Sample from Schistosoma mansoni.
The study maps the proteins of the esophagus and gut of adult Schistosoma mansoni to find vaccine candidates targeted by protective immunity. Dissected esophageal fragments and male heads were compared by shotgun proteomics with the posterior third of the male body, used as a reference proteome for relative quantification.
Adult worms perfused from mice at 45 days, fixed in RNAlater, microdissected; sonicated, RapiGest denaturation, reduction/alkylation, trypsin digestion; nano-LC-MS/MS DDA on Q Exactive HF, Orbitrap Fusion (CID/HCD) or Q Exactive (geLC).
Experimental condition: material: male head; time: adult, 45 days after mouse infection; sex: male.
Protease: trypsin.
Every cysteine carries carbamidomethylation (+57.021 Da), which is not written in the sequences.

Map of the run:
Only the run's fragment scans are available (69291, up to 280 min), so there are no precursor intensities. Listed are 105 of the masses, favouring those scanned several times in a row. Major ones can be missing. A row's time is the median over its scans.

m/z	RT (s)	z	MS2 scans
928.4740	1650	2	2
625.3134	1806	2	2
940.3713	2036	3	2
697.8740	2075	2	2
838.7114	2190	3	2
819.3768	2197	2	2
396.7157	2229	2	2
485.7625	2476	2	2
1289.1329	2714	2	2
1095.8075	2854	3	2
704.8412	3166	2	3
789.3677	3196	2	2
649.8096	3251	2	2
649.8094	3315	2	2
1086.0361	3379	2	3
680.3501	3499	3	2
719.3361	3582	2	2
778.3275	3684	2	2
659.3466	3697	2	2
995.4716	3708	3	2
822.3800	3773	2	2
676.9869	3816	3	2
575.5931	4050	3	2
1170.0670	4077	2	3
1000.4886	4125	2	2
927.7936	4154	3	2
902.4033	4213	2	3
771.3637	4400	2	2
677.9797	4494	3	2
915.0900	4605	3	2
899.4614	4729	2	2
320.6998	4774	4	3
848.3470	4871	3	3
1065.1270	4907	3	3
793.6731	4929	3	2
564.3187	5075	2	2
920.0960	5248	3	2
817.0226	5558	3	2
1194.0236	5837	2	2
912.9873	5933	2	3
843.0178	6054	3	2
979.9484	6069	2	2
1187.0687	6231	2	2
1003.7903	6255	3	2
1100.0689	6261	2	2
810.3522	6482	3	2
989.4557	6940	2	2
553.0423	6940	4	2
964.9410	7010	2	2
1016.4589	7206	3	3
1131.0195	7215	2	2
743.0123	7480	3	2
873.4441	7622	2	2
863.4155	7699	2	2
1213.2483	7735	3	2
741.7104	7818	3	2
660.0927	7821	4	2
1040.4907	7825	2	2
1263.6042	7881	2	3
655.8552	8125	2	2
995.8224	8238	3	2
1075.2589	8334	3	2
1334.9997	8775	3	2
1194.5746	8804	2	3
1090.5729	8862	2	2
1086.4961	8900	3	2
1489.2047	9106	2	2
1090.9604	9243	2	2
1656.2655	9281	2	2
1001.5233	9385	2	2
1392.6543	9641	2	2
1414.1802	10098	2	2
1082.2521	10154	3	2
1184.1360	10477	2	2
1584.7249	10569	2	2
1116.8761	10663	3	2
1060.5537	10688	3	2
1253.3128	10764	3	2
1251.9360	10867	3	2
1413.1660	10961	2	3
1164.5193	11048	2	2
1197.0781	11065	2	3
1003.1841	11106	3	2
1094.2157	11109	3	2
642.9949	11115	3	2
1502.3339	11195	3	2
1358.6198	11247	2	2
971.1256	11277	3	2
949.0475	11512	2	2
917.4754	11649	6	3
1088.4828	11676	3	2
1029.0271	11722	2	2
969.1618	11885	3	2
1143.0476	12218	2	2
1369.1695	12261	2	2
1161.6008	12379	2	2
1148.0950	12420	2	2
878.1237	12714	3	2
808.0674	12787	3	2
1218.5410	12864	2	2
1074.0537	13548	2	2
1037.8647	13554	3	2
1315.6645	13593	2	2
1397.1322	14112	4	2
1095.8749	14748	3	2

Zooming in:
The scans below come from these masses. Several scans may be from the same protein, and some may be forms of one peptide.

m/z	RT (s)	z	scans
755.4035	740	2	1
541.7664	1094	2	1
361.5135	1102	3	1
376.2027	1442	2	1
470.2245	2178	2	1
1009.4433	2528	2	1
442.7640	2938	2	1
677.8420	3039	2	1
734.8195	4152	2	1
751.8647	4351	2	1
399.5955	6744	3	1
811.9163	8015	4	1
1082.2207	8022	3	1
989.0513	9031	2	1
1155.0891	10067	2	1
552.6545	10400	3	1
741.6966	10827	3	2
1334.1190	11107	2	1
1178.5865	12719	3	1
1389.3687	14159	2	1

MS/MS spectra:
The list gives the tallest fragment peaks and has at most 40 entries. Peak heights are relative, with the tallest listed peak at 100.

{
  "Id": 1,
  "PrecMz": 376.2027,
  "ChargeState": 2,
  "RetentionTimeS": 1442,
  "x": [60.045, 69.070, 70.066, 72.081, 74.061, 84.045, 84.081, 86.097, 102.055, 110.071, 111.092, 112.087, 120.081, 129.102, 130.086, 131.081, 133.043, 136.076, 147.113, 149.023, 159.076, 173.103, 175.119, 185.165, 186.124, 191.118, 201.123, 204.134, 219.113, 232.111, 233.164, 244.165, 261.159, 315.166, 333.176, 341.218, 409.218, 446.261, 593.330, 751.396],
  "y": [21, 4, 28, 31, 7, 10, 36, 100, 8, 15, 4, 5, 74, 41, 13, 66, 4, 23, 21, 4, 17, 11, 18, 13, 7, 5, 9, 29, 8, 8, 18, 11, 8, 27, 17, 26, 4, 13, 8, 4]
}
Ion assignments: {"147.113": "y1 +K", "204.134": "y2 +G", "333.176": "y3 +E", "446.261": "y4 +L", "593.330": "y5 +F", "159.076": "b2 +SA", "129.102": "y1-H2O", "130.086": "y1-NH3", "186.124": "y2-H2O", "315.166": "y3-H2O", "60.045": "a1", "131.081": "a2", "751.396": "prec", "191.118": "int AF-CO", "219.113": "int AF", "233.164": "int FL-CO", "261.159": "int FL", "84.045": "imm. E-H2O", "84.081": "imm. K-NH3", "86.097": "imm. L/I", "102.055": "imm. E", "120.081": "imm. F"}
Proposed peptide: SAFLEGK - 99%
Source protein: Snf7-related (G4VK88)

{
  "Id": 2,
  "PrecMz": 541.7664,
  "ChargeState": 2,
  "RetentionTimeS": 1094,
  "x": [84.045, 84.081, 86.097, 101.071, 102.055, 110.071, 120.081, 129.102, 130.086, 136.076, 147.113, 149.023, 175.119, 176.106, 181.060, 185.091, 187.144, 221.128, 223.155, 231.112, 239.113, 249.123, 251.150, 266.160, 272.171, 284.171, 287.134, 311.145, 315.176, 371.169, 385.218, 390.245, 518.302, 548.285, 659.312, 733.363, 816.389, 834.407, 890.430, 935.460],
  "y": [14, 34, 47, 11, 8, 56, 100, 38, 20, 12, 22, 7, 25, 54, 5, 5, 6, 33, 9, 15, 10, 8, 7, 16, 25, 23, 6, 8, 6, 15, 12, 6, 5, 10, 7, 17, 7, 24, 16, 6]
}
Ion assignments: {"147.113": "y1 +K", "284.171": "y2 +H", "385.218": "y3 +T", "548.285": "y4 +Y", "733.363": "y6 +GQ", "834.407": "y7 +T", "935.460": "y8 +T", "249.123": "b2 +FT", "129.102": "y1-H2O", "130.086": "y1-NH3", "266.160": "y2-H2O", "659.312": "y5-NH3", "231.112": "b2-H2O", "221.128": "a2", "239.113": "int TH", "287.134": "int TGQ", "84.045": "imm. Q-NH3", "84.081": "imm. K-NH3", "101.071": "imm. Q", "110.071": "imm. H", "120.081": "imm. F", "136.076": "imm. Y"}
Proposed peptide: FTTGQYTHK - 99%
Source protein: Phosphatidylinositol transfer protein (A0A5K4FAB3)

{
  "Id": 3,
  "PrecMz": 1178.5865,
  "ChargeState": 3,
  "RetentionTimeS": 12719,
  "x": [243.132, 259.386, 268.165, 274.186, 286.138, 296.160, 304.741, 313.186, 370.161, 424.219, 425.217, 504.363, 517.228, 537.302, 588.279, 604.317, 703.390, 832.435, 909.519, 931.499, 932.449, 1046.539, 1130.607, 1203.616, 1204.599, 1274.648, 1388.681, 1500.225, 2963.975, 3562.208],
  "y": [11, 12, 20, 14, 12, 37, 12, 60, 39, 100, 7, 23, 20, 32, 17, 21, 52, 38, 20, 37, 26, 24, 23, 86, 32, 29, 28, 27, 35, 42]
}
Ion assignments: {"604.317": "y5", "703.390": "y6 +V", "832.435": "y7 +E", "931.499": "y8 +V", "1203.616": "y11 +GTN", "1274.648": "y12 +A", "1388.681": "y13 +N", "296.160": "b3 +(-17.03)-QLA", "424.219": "b4 +Q", "537.302": "b5 +I", "268.165": "a3", "243.132": "int IE", "286.138": "int IDG", "313.186": "int LAQ"}
Proposed peptide: (-17.03)-QLAQIDGTLNTIDSHIEALENAGTNVEVLNAMR - 90%
Source protein: Snf7-related (G4VK88)

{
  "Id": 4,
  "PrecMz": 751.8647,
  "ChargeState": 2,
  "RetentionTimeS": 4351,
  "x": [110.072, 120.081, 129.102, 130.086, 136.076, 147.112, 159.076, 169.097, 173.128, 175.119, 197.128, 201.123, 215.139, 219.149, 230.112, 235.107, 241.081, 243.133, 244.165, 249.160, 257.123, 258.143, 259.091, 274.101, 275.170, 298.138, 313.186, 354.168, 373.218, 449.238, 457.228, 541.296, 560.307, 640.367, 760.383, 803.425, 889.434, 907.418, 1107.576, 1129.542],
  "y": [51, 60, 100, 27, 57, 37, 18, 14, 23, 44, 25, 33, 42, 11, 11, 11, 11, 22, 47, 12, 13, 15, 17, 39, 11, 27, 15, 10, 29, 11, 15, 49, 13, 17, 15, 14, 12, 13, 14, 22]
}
Ion assignments: {"147.112": "y1 +K", "275.170": "y2 +Q", "560.307": "y5 +GVE", "760.383": "y7 +AE", "889.434": "y8 +E", "243.133": "b2 +EL", "129.102": "y1-H2O", "130.086": "y1-NH3", "258.143": "y2-NH3", "354.168": "b3-H2O", "215.139": "a2"}
Proposed peptide: ELEELEAEGVEQK - 99%
Source protein: Snf7-related (G4VK88)

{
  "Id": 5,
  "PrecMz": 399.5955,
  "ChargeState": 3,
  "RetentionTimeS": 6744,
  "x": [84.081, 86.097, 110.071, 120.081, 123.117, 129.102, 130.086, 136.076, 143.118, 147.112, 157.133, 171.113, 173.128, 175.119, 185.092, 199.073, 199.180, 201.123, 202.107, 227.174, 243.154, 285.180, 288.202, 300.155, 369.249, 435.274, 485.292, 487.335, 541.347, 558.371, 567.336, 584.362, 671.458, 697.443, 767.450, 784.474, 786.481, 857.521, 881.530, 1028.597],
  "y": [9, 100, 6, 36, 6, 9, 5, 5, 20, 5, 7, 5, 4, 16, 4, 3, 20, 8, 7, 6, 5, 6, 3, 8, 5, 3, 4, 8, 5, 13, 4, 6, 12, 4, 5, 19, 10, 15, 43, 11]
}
Ion assignments: {"175.119": "y1 +R", "487.335": "y4 +ALK", "558.371": "y5 +A", "671.458": "y6 +L", "786.481": "y7 +D", "857.521": "y8 +A", "227.174": "b2 +LL", "541.347": "y5-NH3", "199.180": "a2", "300.155": "int IAD", "369.249": "int LAAL", "84.081": "imm. K-NH3", "86.097": "imm. L/I"}
Proposed peptide: LLIADLAALKR - 99%
Source protein: cGMP-dependent protein kinase (A0A3Q0KI04)

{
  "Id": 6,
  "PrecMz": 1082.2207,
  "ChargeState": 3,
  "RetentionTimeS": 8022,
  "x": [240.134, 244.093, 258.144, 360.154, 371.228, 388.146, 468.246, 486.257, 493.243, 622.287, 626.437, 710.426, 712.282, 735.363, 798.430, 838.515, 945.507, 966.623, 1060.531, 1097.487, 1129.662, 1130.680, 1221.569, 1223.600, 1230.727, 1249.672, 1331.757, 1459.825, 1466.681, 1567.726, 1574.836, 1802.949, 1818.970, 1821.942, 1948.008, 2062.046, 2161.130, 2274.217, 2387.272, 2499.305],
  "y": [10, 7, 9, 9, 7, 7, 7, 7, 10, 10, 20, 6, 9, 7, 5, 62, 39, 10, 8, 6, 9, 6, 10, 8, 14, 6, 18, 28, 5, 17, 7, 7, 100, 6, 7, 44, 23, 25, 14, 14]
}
Ion assignments: {"626.437": "y5", "371.228": "y6^2+ +D", "838.515": "y7 +P", "966.623": "y8 +K", "1129.662": "y9 +Y", "1230.727": "y10 +T", "1331.757": "y11 +T", "1459.825": "y12 +Q", "1574.836": "y13 +D", "1818.970": "y15 +PF", "1948.008": "y16 +E", "2062.046": "y17 +N", "2161.130": "y18 +V", "2274.217": "y19 +L", "2387.272": "y20 +I", "1249.672": "y21-NH3^2+", "712.282": "b9-H2O", "244.093": "int NE", "360.154": "int PFD"}
Proposed peptide: GETGGGDGVQILVNEPFDQTTYKPDRPLLK - 99%
Source protein: Phosphatidylinositol transfer protein (A0A5K4FAB3)

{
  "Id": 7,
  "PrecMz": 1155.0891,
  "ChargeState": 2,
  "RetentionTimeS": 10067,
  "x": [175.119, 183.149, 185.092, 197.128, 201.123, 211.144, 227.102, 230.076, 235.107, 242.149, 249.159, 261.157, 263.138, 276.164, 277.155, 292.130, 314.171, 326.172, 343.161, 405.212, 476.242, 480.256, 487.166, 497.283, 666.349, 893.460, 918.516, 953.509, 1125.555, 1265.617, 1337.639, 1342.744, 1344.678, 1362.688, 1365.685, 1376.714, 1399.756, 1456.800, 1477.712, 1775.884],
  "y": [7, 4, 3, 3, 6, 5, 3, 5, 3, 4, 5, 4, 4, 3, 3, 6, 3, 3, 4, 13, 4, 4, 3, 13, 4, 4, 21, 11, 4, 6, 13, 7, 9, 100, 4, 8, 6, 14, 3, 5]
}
Ion assignments: {"175.119": "y1 +R", "497.283": "y5", "918.516": "y10", "1342.744": "y14", "1399.756": "y15 +G", "1456.800": "y16 +G", "480.256": "y5-NH3"}
Proposed peptide: TDNDFFLGGPDVLPPGAVPPGAR - 90%
Source protein: Putative proteasome inhibitor (G4VGG1)

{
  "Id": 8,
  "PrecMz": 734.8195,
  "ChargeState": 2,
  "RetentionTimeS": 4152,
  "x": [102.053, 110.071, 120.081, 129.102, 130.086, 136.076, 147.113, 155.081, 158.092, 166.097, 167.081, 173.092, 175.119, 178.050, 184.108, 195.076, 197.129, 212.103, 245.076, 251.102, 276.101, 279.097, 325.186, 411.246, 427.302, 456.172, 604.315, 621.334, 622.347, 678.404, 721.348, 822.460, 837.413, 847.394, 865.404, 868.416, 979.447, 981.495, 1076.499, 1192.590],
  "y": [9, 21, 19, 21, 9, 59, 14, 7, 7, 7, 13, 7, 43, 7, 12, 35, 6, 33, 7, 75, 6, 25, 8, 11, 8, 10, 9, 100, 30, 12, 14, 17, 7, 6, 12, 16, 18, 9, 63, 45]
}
Ion assignments: {"175.119": "y1 +R", "621.334": "y5", "865.404": "y7 +ED", "979.447": "y8 +N", "1076.499": "y9 +P", "279.097": "b2 +DY", "158.092": "y1-NH3", "847.394": "y7-H2O", "251.102": "a2", "184.108": "int NP-CO", "212.103": "int NP", "245.076": "int ED", "456.172": "int PNED", "102.053": "imm. E", "120.081": "imm. F", "136.076": "imm. Y"}
Proposed peptide: DYNPNEDPTTFR - 99%
Source protein: Phosphatidylinositol transfer protein (A0A5K4FAB3)

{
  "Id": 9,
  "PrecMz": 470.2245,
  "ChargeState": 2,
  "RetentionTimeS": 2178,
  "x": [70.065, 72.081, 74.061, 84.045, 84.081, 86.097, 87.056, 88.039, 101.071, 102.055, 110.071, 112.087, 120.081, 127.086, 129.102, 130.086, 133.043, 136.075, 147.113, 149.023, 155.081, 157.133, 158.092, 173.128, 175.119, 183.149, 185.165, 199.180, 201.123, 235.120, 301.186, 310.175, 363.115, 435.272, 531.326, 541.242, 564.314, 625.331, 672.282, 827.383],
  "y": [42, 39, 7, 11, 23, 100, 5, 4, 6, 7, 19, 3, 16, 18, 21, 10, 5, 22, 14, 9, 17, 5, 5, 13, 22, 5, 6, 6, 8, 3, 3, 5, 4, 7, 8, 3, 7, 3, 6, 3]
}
Ion assignments: {"147.113": "y1 +K", "310.175": "y2 +Y", "541.242": "y4 +CA", "672.282": "y5 +M", "155.081": "b2 +GP", "129.102": "y1-H2O", "130.086": "y1-NH3", "127.086": "a2", "363.115": "int MCA", "70.065": "imm. P", "84.081": "imm. K-NH3", "86.097": "imm. L/I", "133.043": "imm. C(cam)", "136.075": "imm. Y"}
Proposed peptide: GPIMCAYK - 99%
Source protein: Phosphatidylinositol transfer protein (A0A5K4FAB3)

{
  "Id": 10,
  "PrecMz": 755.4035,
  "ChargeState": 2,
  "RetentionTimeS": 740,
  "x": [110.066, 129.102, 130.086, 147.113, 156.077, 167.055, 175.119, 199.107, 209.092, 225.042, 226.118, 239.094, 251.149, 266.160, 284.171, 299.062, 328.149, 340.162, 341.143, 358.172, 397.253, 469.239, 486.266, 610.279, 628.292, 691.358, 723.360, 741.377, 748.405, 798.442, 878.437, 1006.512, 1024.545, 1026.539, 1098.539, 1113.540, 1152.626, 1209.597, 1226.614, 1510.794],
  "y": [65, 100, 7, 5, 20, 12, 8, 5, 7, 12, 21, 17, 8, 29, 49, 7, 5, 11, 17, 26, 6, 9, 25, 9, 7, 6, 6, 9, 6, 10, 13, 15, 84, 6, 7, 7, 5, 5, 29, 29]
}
Ion assignments: {"147.113": "y1 +K", "284.171": "y2 +H", "397.253": "y3 +I", "798.442": "y7", "1024.545": "y9 +PE", "1152.626": "y10 +K", "691.358": "y12^2+ +ND", "358.172": "b3 +KND", "486.266": "b4 +K", "1113.540": "b10", "1226.614": "b11 +I", "129.102": "y1-H2O", "130.086": "y1-NH3", "266.160": "y2-H2O", "1006.512": "y9-H2O", "226.118": "b2-NH3", "340.162": "b3-H2O", "341.143": "b3-NH3", "469.239": "b4-NH3", "1209.597": "b11-NH3", "251.149": "int IH", "328.149": "int PET", "628.292": "int PETQTA"}
Proposed peptide: KNDKPETQTAIHK - 99%
Source protein: Snf7-related (G4VK88)

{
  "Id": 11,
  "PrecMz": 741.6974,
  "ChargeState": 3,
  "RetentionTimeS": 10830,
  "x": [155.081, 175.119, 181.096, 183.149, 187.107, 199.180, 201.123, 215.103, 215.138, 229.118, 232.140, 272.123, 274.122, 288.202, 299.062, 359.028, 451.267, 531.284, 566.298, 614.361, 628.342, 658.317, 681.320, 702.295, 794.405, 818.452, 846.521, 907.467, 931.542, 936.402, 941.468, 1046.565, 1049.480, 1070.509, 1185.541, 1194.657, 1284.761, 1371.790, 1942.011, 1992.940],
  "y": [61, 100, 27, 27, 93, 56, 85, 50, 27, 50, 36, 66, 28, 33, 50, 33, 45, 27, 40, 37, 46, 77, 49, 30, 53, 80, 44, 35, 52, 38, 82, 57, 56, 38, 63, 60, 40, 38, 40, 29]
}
Ion assignments: {"702.295": "y6", "936.402": "y8 +SF", "1049.480": "y9 +L", "155.081": "b2 +GP", "274.122": "y5-H2O^2+"}
Proposed peptide: GPVETSILDYVLSFHGSNCK - 60%
Source protein: Putative proteasome inhibitor (G4VGG1), if the peptide is right

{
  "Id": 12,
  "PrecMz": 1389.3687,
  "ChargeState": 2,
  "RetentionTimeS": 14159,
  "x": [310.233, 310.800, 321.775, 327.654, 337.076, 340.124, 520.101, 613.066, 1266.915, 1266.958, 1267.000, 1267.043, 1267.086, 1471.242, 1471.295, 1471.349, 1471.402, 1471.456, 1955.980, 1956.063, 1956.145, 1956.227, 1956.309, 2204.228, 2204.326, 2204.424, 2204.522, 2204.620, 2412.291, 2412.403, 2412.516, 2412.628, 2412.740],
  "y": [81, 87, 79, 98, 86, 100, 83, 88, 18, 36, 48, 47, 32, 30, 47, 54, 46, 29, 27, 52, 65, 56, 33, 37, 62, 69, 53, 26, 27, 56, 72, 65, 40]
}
Ion assignments: no ion series assigned
Proposed peptide: no peptide assigned

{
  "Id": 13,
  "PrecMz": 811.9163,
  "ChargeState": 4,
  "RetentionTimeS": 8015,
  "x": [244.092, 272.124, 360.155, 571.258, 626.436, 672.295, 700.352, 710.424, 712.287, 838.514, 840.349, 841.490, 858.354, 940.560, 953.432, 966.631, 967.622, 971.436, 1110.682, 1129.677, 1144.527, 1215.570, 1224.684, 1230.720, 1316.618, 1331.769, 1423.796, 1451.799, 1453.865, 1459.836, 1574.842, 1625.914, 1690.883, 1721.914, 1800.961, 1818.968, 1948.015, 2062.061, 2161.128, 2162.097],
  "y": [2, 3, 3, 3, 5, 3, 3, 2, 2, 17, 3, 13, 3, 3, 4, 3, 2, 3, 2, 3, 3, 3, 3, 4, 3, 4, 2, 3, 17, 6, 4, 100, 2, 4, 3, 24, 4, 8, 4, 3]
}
Same neutral mass as scan 6, at another charge and at about the same time. The peaks in common include scan 6's y10, y11, y12, y13, y15, y16, y17 and y18.
Ion assignments: {"626.436": "y5", "838.514": "y7 +PD", "1129.677": "y9 +YK", "1230.720": "y10 +T", "1331.769": "y11 +T", "1459.836": "y12 +Q", "1574.842": "y13 +D", "1721.914": "y14 +F", "1818.968": "y15 +P", "1948.015": "y16 +E", "2062.061": "y17 +N", "2161.128": "y18 +V", "858.354": "b10", "971.436": "b11 +I", "1800.961": "y15-H2O", "712.287": "b9-H2O", "840.349": "b10-H2O", "953.432": "b11-H2O", "272.124": "int DGV", "360.155": "int PFD"}
Proposed peptide: GETGGGDGVQILVNEPFDQTTYKPDRPLLK - 90%
Source protein: Phosphatidylinositol transfer protein (A0A5K4FAB3)

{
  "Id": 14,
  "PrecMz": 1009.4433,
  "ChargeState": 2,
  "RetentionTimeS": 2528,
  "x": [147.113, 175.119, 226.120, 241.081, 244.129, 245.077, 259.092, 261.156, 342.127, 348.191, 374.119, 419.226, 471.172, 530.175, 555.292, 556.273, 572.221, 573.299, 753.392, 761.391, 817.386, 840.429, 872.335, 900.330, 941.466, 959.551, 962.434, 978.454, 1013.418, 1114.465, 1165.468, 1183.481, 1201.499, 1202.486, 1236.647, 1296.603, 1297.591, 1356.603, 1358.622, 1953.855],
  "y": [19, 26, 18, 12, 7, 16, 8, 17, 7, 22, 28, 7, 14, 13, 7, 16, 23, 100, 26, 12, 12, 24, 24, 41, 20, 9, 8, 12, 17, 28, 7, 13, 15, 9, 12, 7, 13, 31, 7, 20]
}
Ion assignments: {"147.113": "y1 +K", "261.156": "y2 +N", "348.191": "y3 +S", "419.226": "y4 +A", "573.299": "y6 +PG", "817.386": "y8 +PM(+15.99)", "259.092": "b2 +(+42.01)-SE", "374.119": "b3 +D", "900.330": "b9", "1013.418": "b10 +L", "1114.465": "b11 +T", "1201.499": "b12 +S", "244.129": "y2-NH3", "555.292": "y6-H2O", "556.273": "y6-NH3", "753.392": "y8-CH4SO", "941.466": "y10-CH4SO", "241.081": "b2-H2O", "530.175": "b5-H2O", "1183.481": "b12-H2O", "872.335": "a9", "226.120": "int PGA", "245.077": "int ED"}
Proposed peptide: (+42.01)-SEDSSSGAHLTSPM(+15.99)PGASNK - 99%
Source protein: Putative proteasome inhibitor (G4VGG1)

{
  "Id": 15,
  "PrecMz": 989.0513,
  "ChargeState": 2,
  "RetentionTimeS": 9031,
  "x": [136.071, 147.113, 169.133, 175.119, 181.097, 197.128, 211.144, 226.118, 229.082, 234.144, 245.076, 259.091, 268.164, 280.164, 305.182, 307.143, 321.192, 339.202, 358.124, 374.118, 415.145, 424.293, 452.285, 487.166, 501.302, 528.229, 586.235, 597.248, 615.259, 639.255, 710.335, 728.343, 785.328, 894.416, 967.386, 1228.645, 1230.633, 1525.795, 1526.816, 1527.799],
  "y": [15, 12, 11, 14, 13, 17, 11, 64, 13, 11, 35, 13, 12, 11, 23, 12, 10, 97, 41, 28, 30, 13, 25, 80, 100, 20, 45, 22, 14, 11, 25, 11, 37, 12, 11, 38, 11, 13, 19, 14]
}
Ion assignments: {"147.113": "y1 +K", "234.144": "y2 +S", "305.182": "y3 +A", "501.302": "y5 +PV", "1228.645": "y12", "211.144": "b2 +IP", "339.202": "b3 +Q", "452.285": "b4 +L", "321.192": "b3-H2O", "424.293": "a4", "268.164": "int PVA", "415.145": "int PDSD", "528.229": "int PDSDL", "615.259": "int PDSDLS"}
Proposed peptide: IPQLPTVPDSDLSIPVASK - 90%
Source protein: Snf7-related (G4VK88)

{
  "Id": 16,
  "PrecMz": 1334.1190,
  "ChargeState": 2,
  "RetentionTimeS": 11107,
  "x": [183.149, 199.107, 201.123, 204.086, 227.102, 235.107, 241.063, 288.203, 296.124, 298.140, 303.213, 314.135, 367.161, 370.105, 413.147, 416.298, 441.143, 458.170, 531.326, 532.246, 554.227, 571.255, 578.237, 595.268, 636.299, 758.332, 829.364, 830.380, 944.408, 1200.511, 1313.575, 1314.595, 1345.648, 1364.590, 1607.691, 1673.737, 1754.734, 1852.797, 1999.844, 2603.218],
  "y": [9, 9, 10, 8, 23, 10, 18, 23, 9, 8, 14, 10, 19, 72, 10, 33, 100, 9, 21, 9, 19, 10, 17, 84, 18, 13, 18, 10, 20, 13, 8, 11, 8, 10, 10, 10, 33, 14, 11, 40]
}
Ion assignments: {"595.268": "y4", "758.332": "y5 +Y", "829.364": "y6 +A", "1200.511": "y9 +AWN", "1852.797": "y14", "1999.844": "y15 +F", "578.237": "y4-NH3", "296.124": "int PES-H2O", "298.140": "int APE", "314.135": "int PES"}
Proposed peptide: VIAPESAFVFNEYAWNAYPYCR - 90%
Source protein: Phosphatidylinositol transfer protein (A0A5K4FAB3)

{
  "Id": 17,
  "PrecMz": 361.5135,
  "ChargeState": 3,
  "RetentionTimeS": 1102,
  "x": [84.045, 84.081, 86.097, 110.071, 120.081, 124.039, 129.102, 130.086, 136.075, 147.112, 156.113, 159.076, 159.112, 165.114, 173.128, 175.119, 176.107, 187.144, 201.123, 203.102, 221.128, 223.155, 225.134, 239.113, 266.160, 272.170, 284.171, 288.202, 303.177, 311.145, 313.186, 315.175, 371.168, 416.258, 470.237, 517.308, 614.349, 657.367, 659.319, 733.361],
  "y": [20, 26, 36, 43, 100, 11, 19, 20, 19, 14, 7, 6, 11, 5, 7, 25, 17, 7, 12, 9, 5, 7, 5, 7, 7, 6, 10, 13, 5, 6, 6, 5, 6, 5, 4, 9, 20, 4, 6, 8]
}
Same neutral mass as scan 2, at another charge and at about the same time. Recurring here: scan 2's y1, y2 and y6.
Ion assignments: {"147.112": "y1 +K", "284.171": "y2 +H", "733.361": "y6", "129.102": "y1-H2O", "130.086": "y1-NH3", "266.160": "y2-H2O", "659.319": "y5-NH3", "221.128": "a2", "159.076": "int TG", "203.102": "int TT", "239.113": "int TH", "84.045": "imm. Q-NH3", "84.081": "imm. K-NH3", "110.071": "imm. H", "120.081": "imm. F", "136.075": "imm. Y"}
Proposed peptide: FTTGQYTHK - 90%
Source protein: Phosphatidylinositol transfer protein (A0A5K4FAB3)

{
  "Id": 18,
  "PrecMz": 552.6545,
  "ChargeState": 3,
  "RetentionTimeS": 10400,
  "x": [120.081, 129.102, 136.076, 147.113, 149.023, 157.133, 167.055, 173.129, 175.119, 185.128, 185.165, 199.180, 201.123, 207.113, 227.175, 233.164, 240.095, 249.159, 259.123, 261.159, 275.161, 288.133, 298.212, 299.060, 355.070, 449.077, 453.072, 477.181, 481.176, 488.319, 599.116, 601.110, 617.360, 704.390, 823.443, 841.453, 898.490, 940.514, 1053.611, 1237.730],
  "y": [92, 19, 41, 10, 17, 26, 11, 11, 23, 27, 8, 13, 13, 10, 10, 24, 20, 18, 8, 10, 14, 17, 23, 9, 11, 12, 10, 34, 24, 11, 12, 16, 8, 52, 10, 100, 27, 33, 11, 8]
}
Ion assignments: {"175.119": "y1 +R", "488.319": "y4 +LLS", "617.360": "y5 +E", "704.390": "y6 +S", "841.453": "y7 +H", "940.514": "y8 +V", "1053.611": "y9 +L", "1237.730": "y11 +AL", "823.443": "y7-H2O", "288.133": "b3-H2O", "157.133": "int IA-CO", "173.129": "int LS-CO", "185.128": "int IA", "199.180": "int LL-CO", "201.123": "int LS", "227.175": "int LL", "233.164": "int FI-CO", "261.159": "int FI", "298.212": "int IAL", "120.081": "imm. F"}
Proposed peptide: ASFIALLVHSELLSR - 99%
Source protein: Putative proteasome inhibitor (G4VGG1)

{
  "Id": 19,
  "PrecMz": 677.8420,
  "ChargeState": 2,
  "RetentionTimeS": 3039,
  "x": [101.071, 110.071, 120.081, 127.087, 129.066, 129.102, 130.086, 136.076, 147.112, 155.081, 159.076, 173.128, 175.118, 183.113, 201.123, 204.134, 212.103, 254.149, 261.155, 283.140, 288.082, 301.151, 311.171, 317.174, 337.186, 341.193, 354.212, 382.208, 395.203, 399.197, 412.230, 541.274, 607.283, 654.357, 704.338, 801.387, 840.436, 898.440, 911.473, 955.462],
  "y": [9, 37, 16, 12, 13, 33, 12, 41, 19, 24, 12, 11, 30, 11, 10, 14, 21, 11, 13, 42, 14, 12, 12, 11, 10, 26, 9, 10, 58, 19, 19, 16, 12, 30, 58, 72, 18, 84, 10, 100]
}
Ion assignments: {"175.118": "y1 +R", "395.203": "y3 +YG", "607.283": "y5 +PD", "704.338": "y6 +P", "801.387": "y7 +P", "898.440": "y8 +P", "955.462": "y9 +G", "129.066": "b2 +AG", "301.151": "b4 +AT", "283.140": "b4-H2O", "382.208": "b5-H2O", "101.071": "a2", "127.087": "int GP-CO", "155.081": "int GP", "173.128": "int TV-CO", "183.113": "int TV-H2O", "201.123": "int TV", "254.149": "int VGP", "136.076": "imm. Y"}
Proposed peptide: AGATVGPPPPDYGR - 99%
Source protein: Putative proteasome inhibitor (G4VGG1)

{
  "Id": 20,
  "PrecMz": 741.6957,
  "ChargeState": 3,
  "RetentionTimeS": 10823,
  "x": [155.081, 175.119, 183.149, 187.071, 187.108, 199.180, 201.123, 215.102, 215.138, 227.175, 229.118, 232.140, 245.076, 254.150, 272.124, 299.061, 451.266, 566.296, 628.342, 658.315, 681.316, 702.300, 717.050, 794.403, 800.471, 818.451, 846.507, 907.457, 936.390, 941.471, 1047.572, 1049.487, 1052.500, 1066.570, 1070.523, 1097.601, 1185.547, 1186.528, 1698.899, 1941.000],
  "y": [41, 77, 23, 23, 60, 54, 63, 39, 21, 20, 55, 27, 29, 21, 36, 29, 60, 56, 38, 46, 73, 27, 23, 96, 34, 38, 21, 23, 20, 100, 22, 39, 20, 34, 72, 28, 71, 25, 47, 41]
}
Ion assignments: {"702.300": "y6", "936.390": "y8 +SF", "1049.487": "y9 +L", "155.081": "b2 +GP", "254.150": "b3 +V"}
Proposed peptide: GPVETSILDYVLSFHGSNCK - 90%
Source protein: Putative proteasome inhibitor (G4VGG1)

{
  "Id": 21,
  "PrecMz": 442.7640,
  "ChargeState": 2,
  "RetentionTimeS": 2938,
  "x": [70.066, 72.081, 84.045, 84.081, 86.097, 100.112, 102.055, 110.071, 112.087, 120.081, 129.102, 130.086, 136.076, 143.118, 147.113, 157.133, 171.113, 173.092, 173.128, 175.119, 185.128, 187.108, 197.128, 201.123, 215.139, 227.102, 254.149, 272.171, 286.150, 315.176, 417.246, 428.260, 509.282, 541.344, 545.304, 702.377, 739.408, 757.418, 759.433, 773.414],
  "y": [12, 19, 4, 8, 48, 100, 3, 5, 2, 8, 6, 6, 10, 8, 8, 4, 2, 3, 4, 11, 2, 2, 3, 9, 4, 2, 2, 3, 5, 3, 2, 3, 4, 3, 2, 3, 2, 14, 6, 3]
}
Ion assignments: {"175.119": "y1 +R", "417.246": "y3 +LE", "201.123": "b2 +SL", "286.150": "y2-H2O", "173.128": "a2", "70.066": "imm. P", "84.045": "imm. E-H2O", "86.097": "imm. L/I", "102.055": "imm. E", "112.087": "imm. R-NH3"}
Proposed peptide: SLGLPLER - 45% or LSPGILER - 40%
Source protein: BHLH domain-containing protein (A0A3Q0KRH3), if the peptide is right

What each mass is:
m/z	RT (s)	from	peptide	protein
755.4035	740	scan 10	KNDKPETQTAIHK	Snf7-related (G4VK88)
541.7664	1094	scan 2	FTTGQYTHK	Phosphatidylinositol transfer protein (A0A5K4FAB3)
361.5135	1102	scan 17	FTTGQYTHK	Phosphatidylinositol transfer protein (A0A5K4FAB3)
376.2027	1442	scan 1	SAFLEGK	Snf7-related (G4VK88)
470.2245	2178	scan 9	GPIMCAYK	Phosphatidylinositol transfer protein (A0A5K4FAB3)
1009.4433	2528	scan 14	(+42.01)-SEDSSSGAHLTSPM(+15.99)PGASNK	Putative proteasome inhibitor (G4VGG1)
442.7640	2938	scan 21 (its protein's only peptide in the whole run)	SLGLPLER (only a guess)	BHLH domain-containing protein (A0A3Q0KRH3), if the peptide is right (rests on one peptide)
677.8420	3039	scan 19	AGATVGPPPPDYGR	Putative proteasome inhibitor (G4VGG1)
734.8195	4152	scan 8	DYNPNEDPTTFR	Phosphatidylinositol transfer protein (A0A5K4FAB3)
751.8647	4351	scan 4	ELEELEAEGVEQK	Snf7-related (G4VK88)
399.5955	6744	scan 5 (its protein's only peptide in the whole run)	LLIADLAALKR	cGMP-dependent protein kinase (A0A3Q0KI04) (rests on one peptide)
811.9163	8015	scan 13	GETGGGDGVQILVNEPFDQTTYKPDRPLLK	Phosphatidylinositol transfer protein (A0A5K4FAB3)
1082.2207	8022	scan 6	GETGGGDGVQILVNEPFDQTTYKPDRPLLK	Phosphatidylinositol transfer protein (A0A5K4FAB3)
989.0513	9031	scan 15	IPQLPTVPDSDLSIPVASK	Snf7-related (G4VK88)
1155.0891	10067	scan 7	TDNDFFLGGPDVLPPGAVPPGAR	Putative proteasome inhibitor (G4VGG1)
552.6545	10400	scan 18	ASFIALLVHSELLSR	Putative proteasome inhibitor (G4VGG1)
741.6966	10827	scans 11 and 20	GPVETSILDYVLSFHGSNCK	Putative proteasome inhibitor (G4VGG1)
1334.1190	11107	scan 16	VIAPESAFVFNEYAWNAYPYCR	Phosphatidylinositol transfer protein (A0A5K4FAB3)
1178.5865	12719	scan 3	(-17.03)-QLAQIDGTLNTIDSHIEALENAGTNVEVLNAMR	Snf7-related (G4VK88)
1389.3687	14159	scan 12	unknown	-

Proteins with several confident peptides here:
- Scans 1, 3, 4, 10 and 15: 5 peptides of Snf7-related (G4VK88). These scans cover residues 12-24, 36-42, 74-106, 163-175 and 182-200 of its 218 residues.
- Scans 2, 6, 8, 9, 13, 16 and 17: 5 peptides of Phosphatidylinositol transfer protein (A0A5K4FAB3). These scans cover residues 31-60, 65-73, 87-108, 165-176 and 196-203 of its 279 residues.
- Scans 7, 14, 18, 19 and 20: 5 peptides of Putative proteasome inhibitor (G4VGG1). These scans cover residues 2-21, 23-42, 45-59, 212-225 and 256-278 of its 316 residues. Scan 11 may belong here too.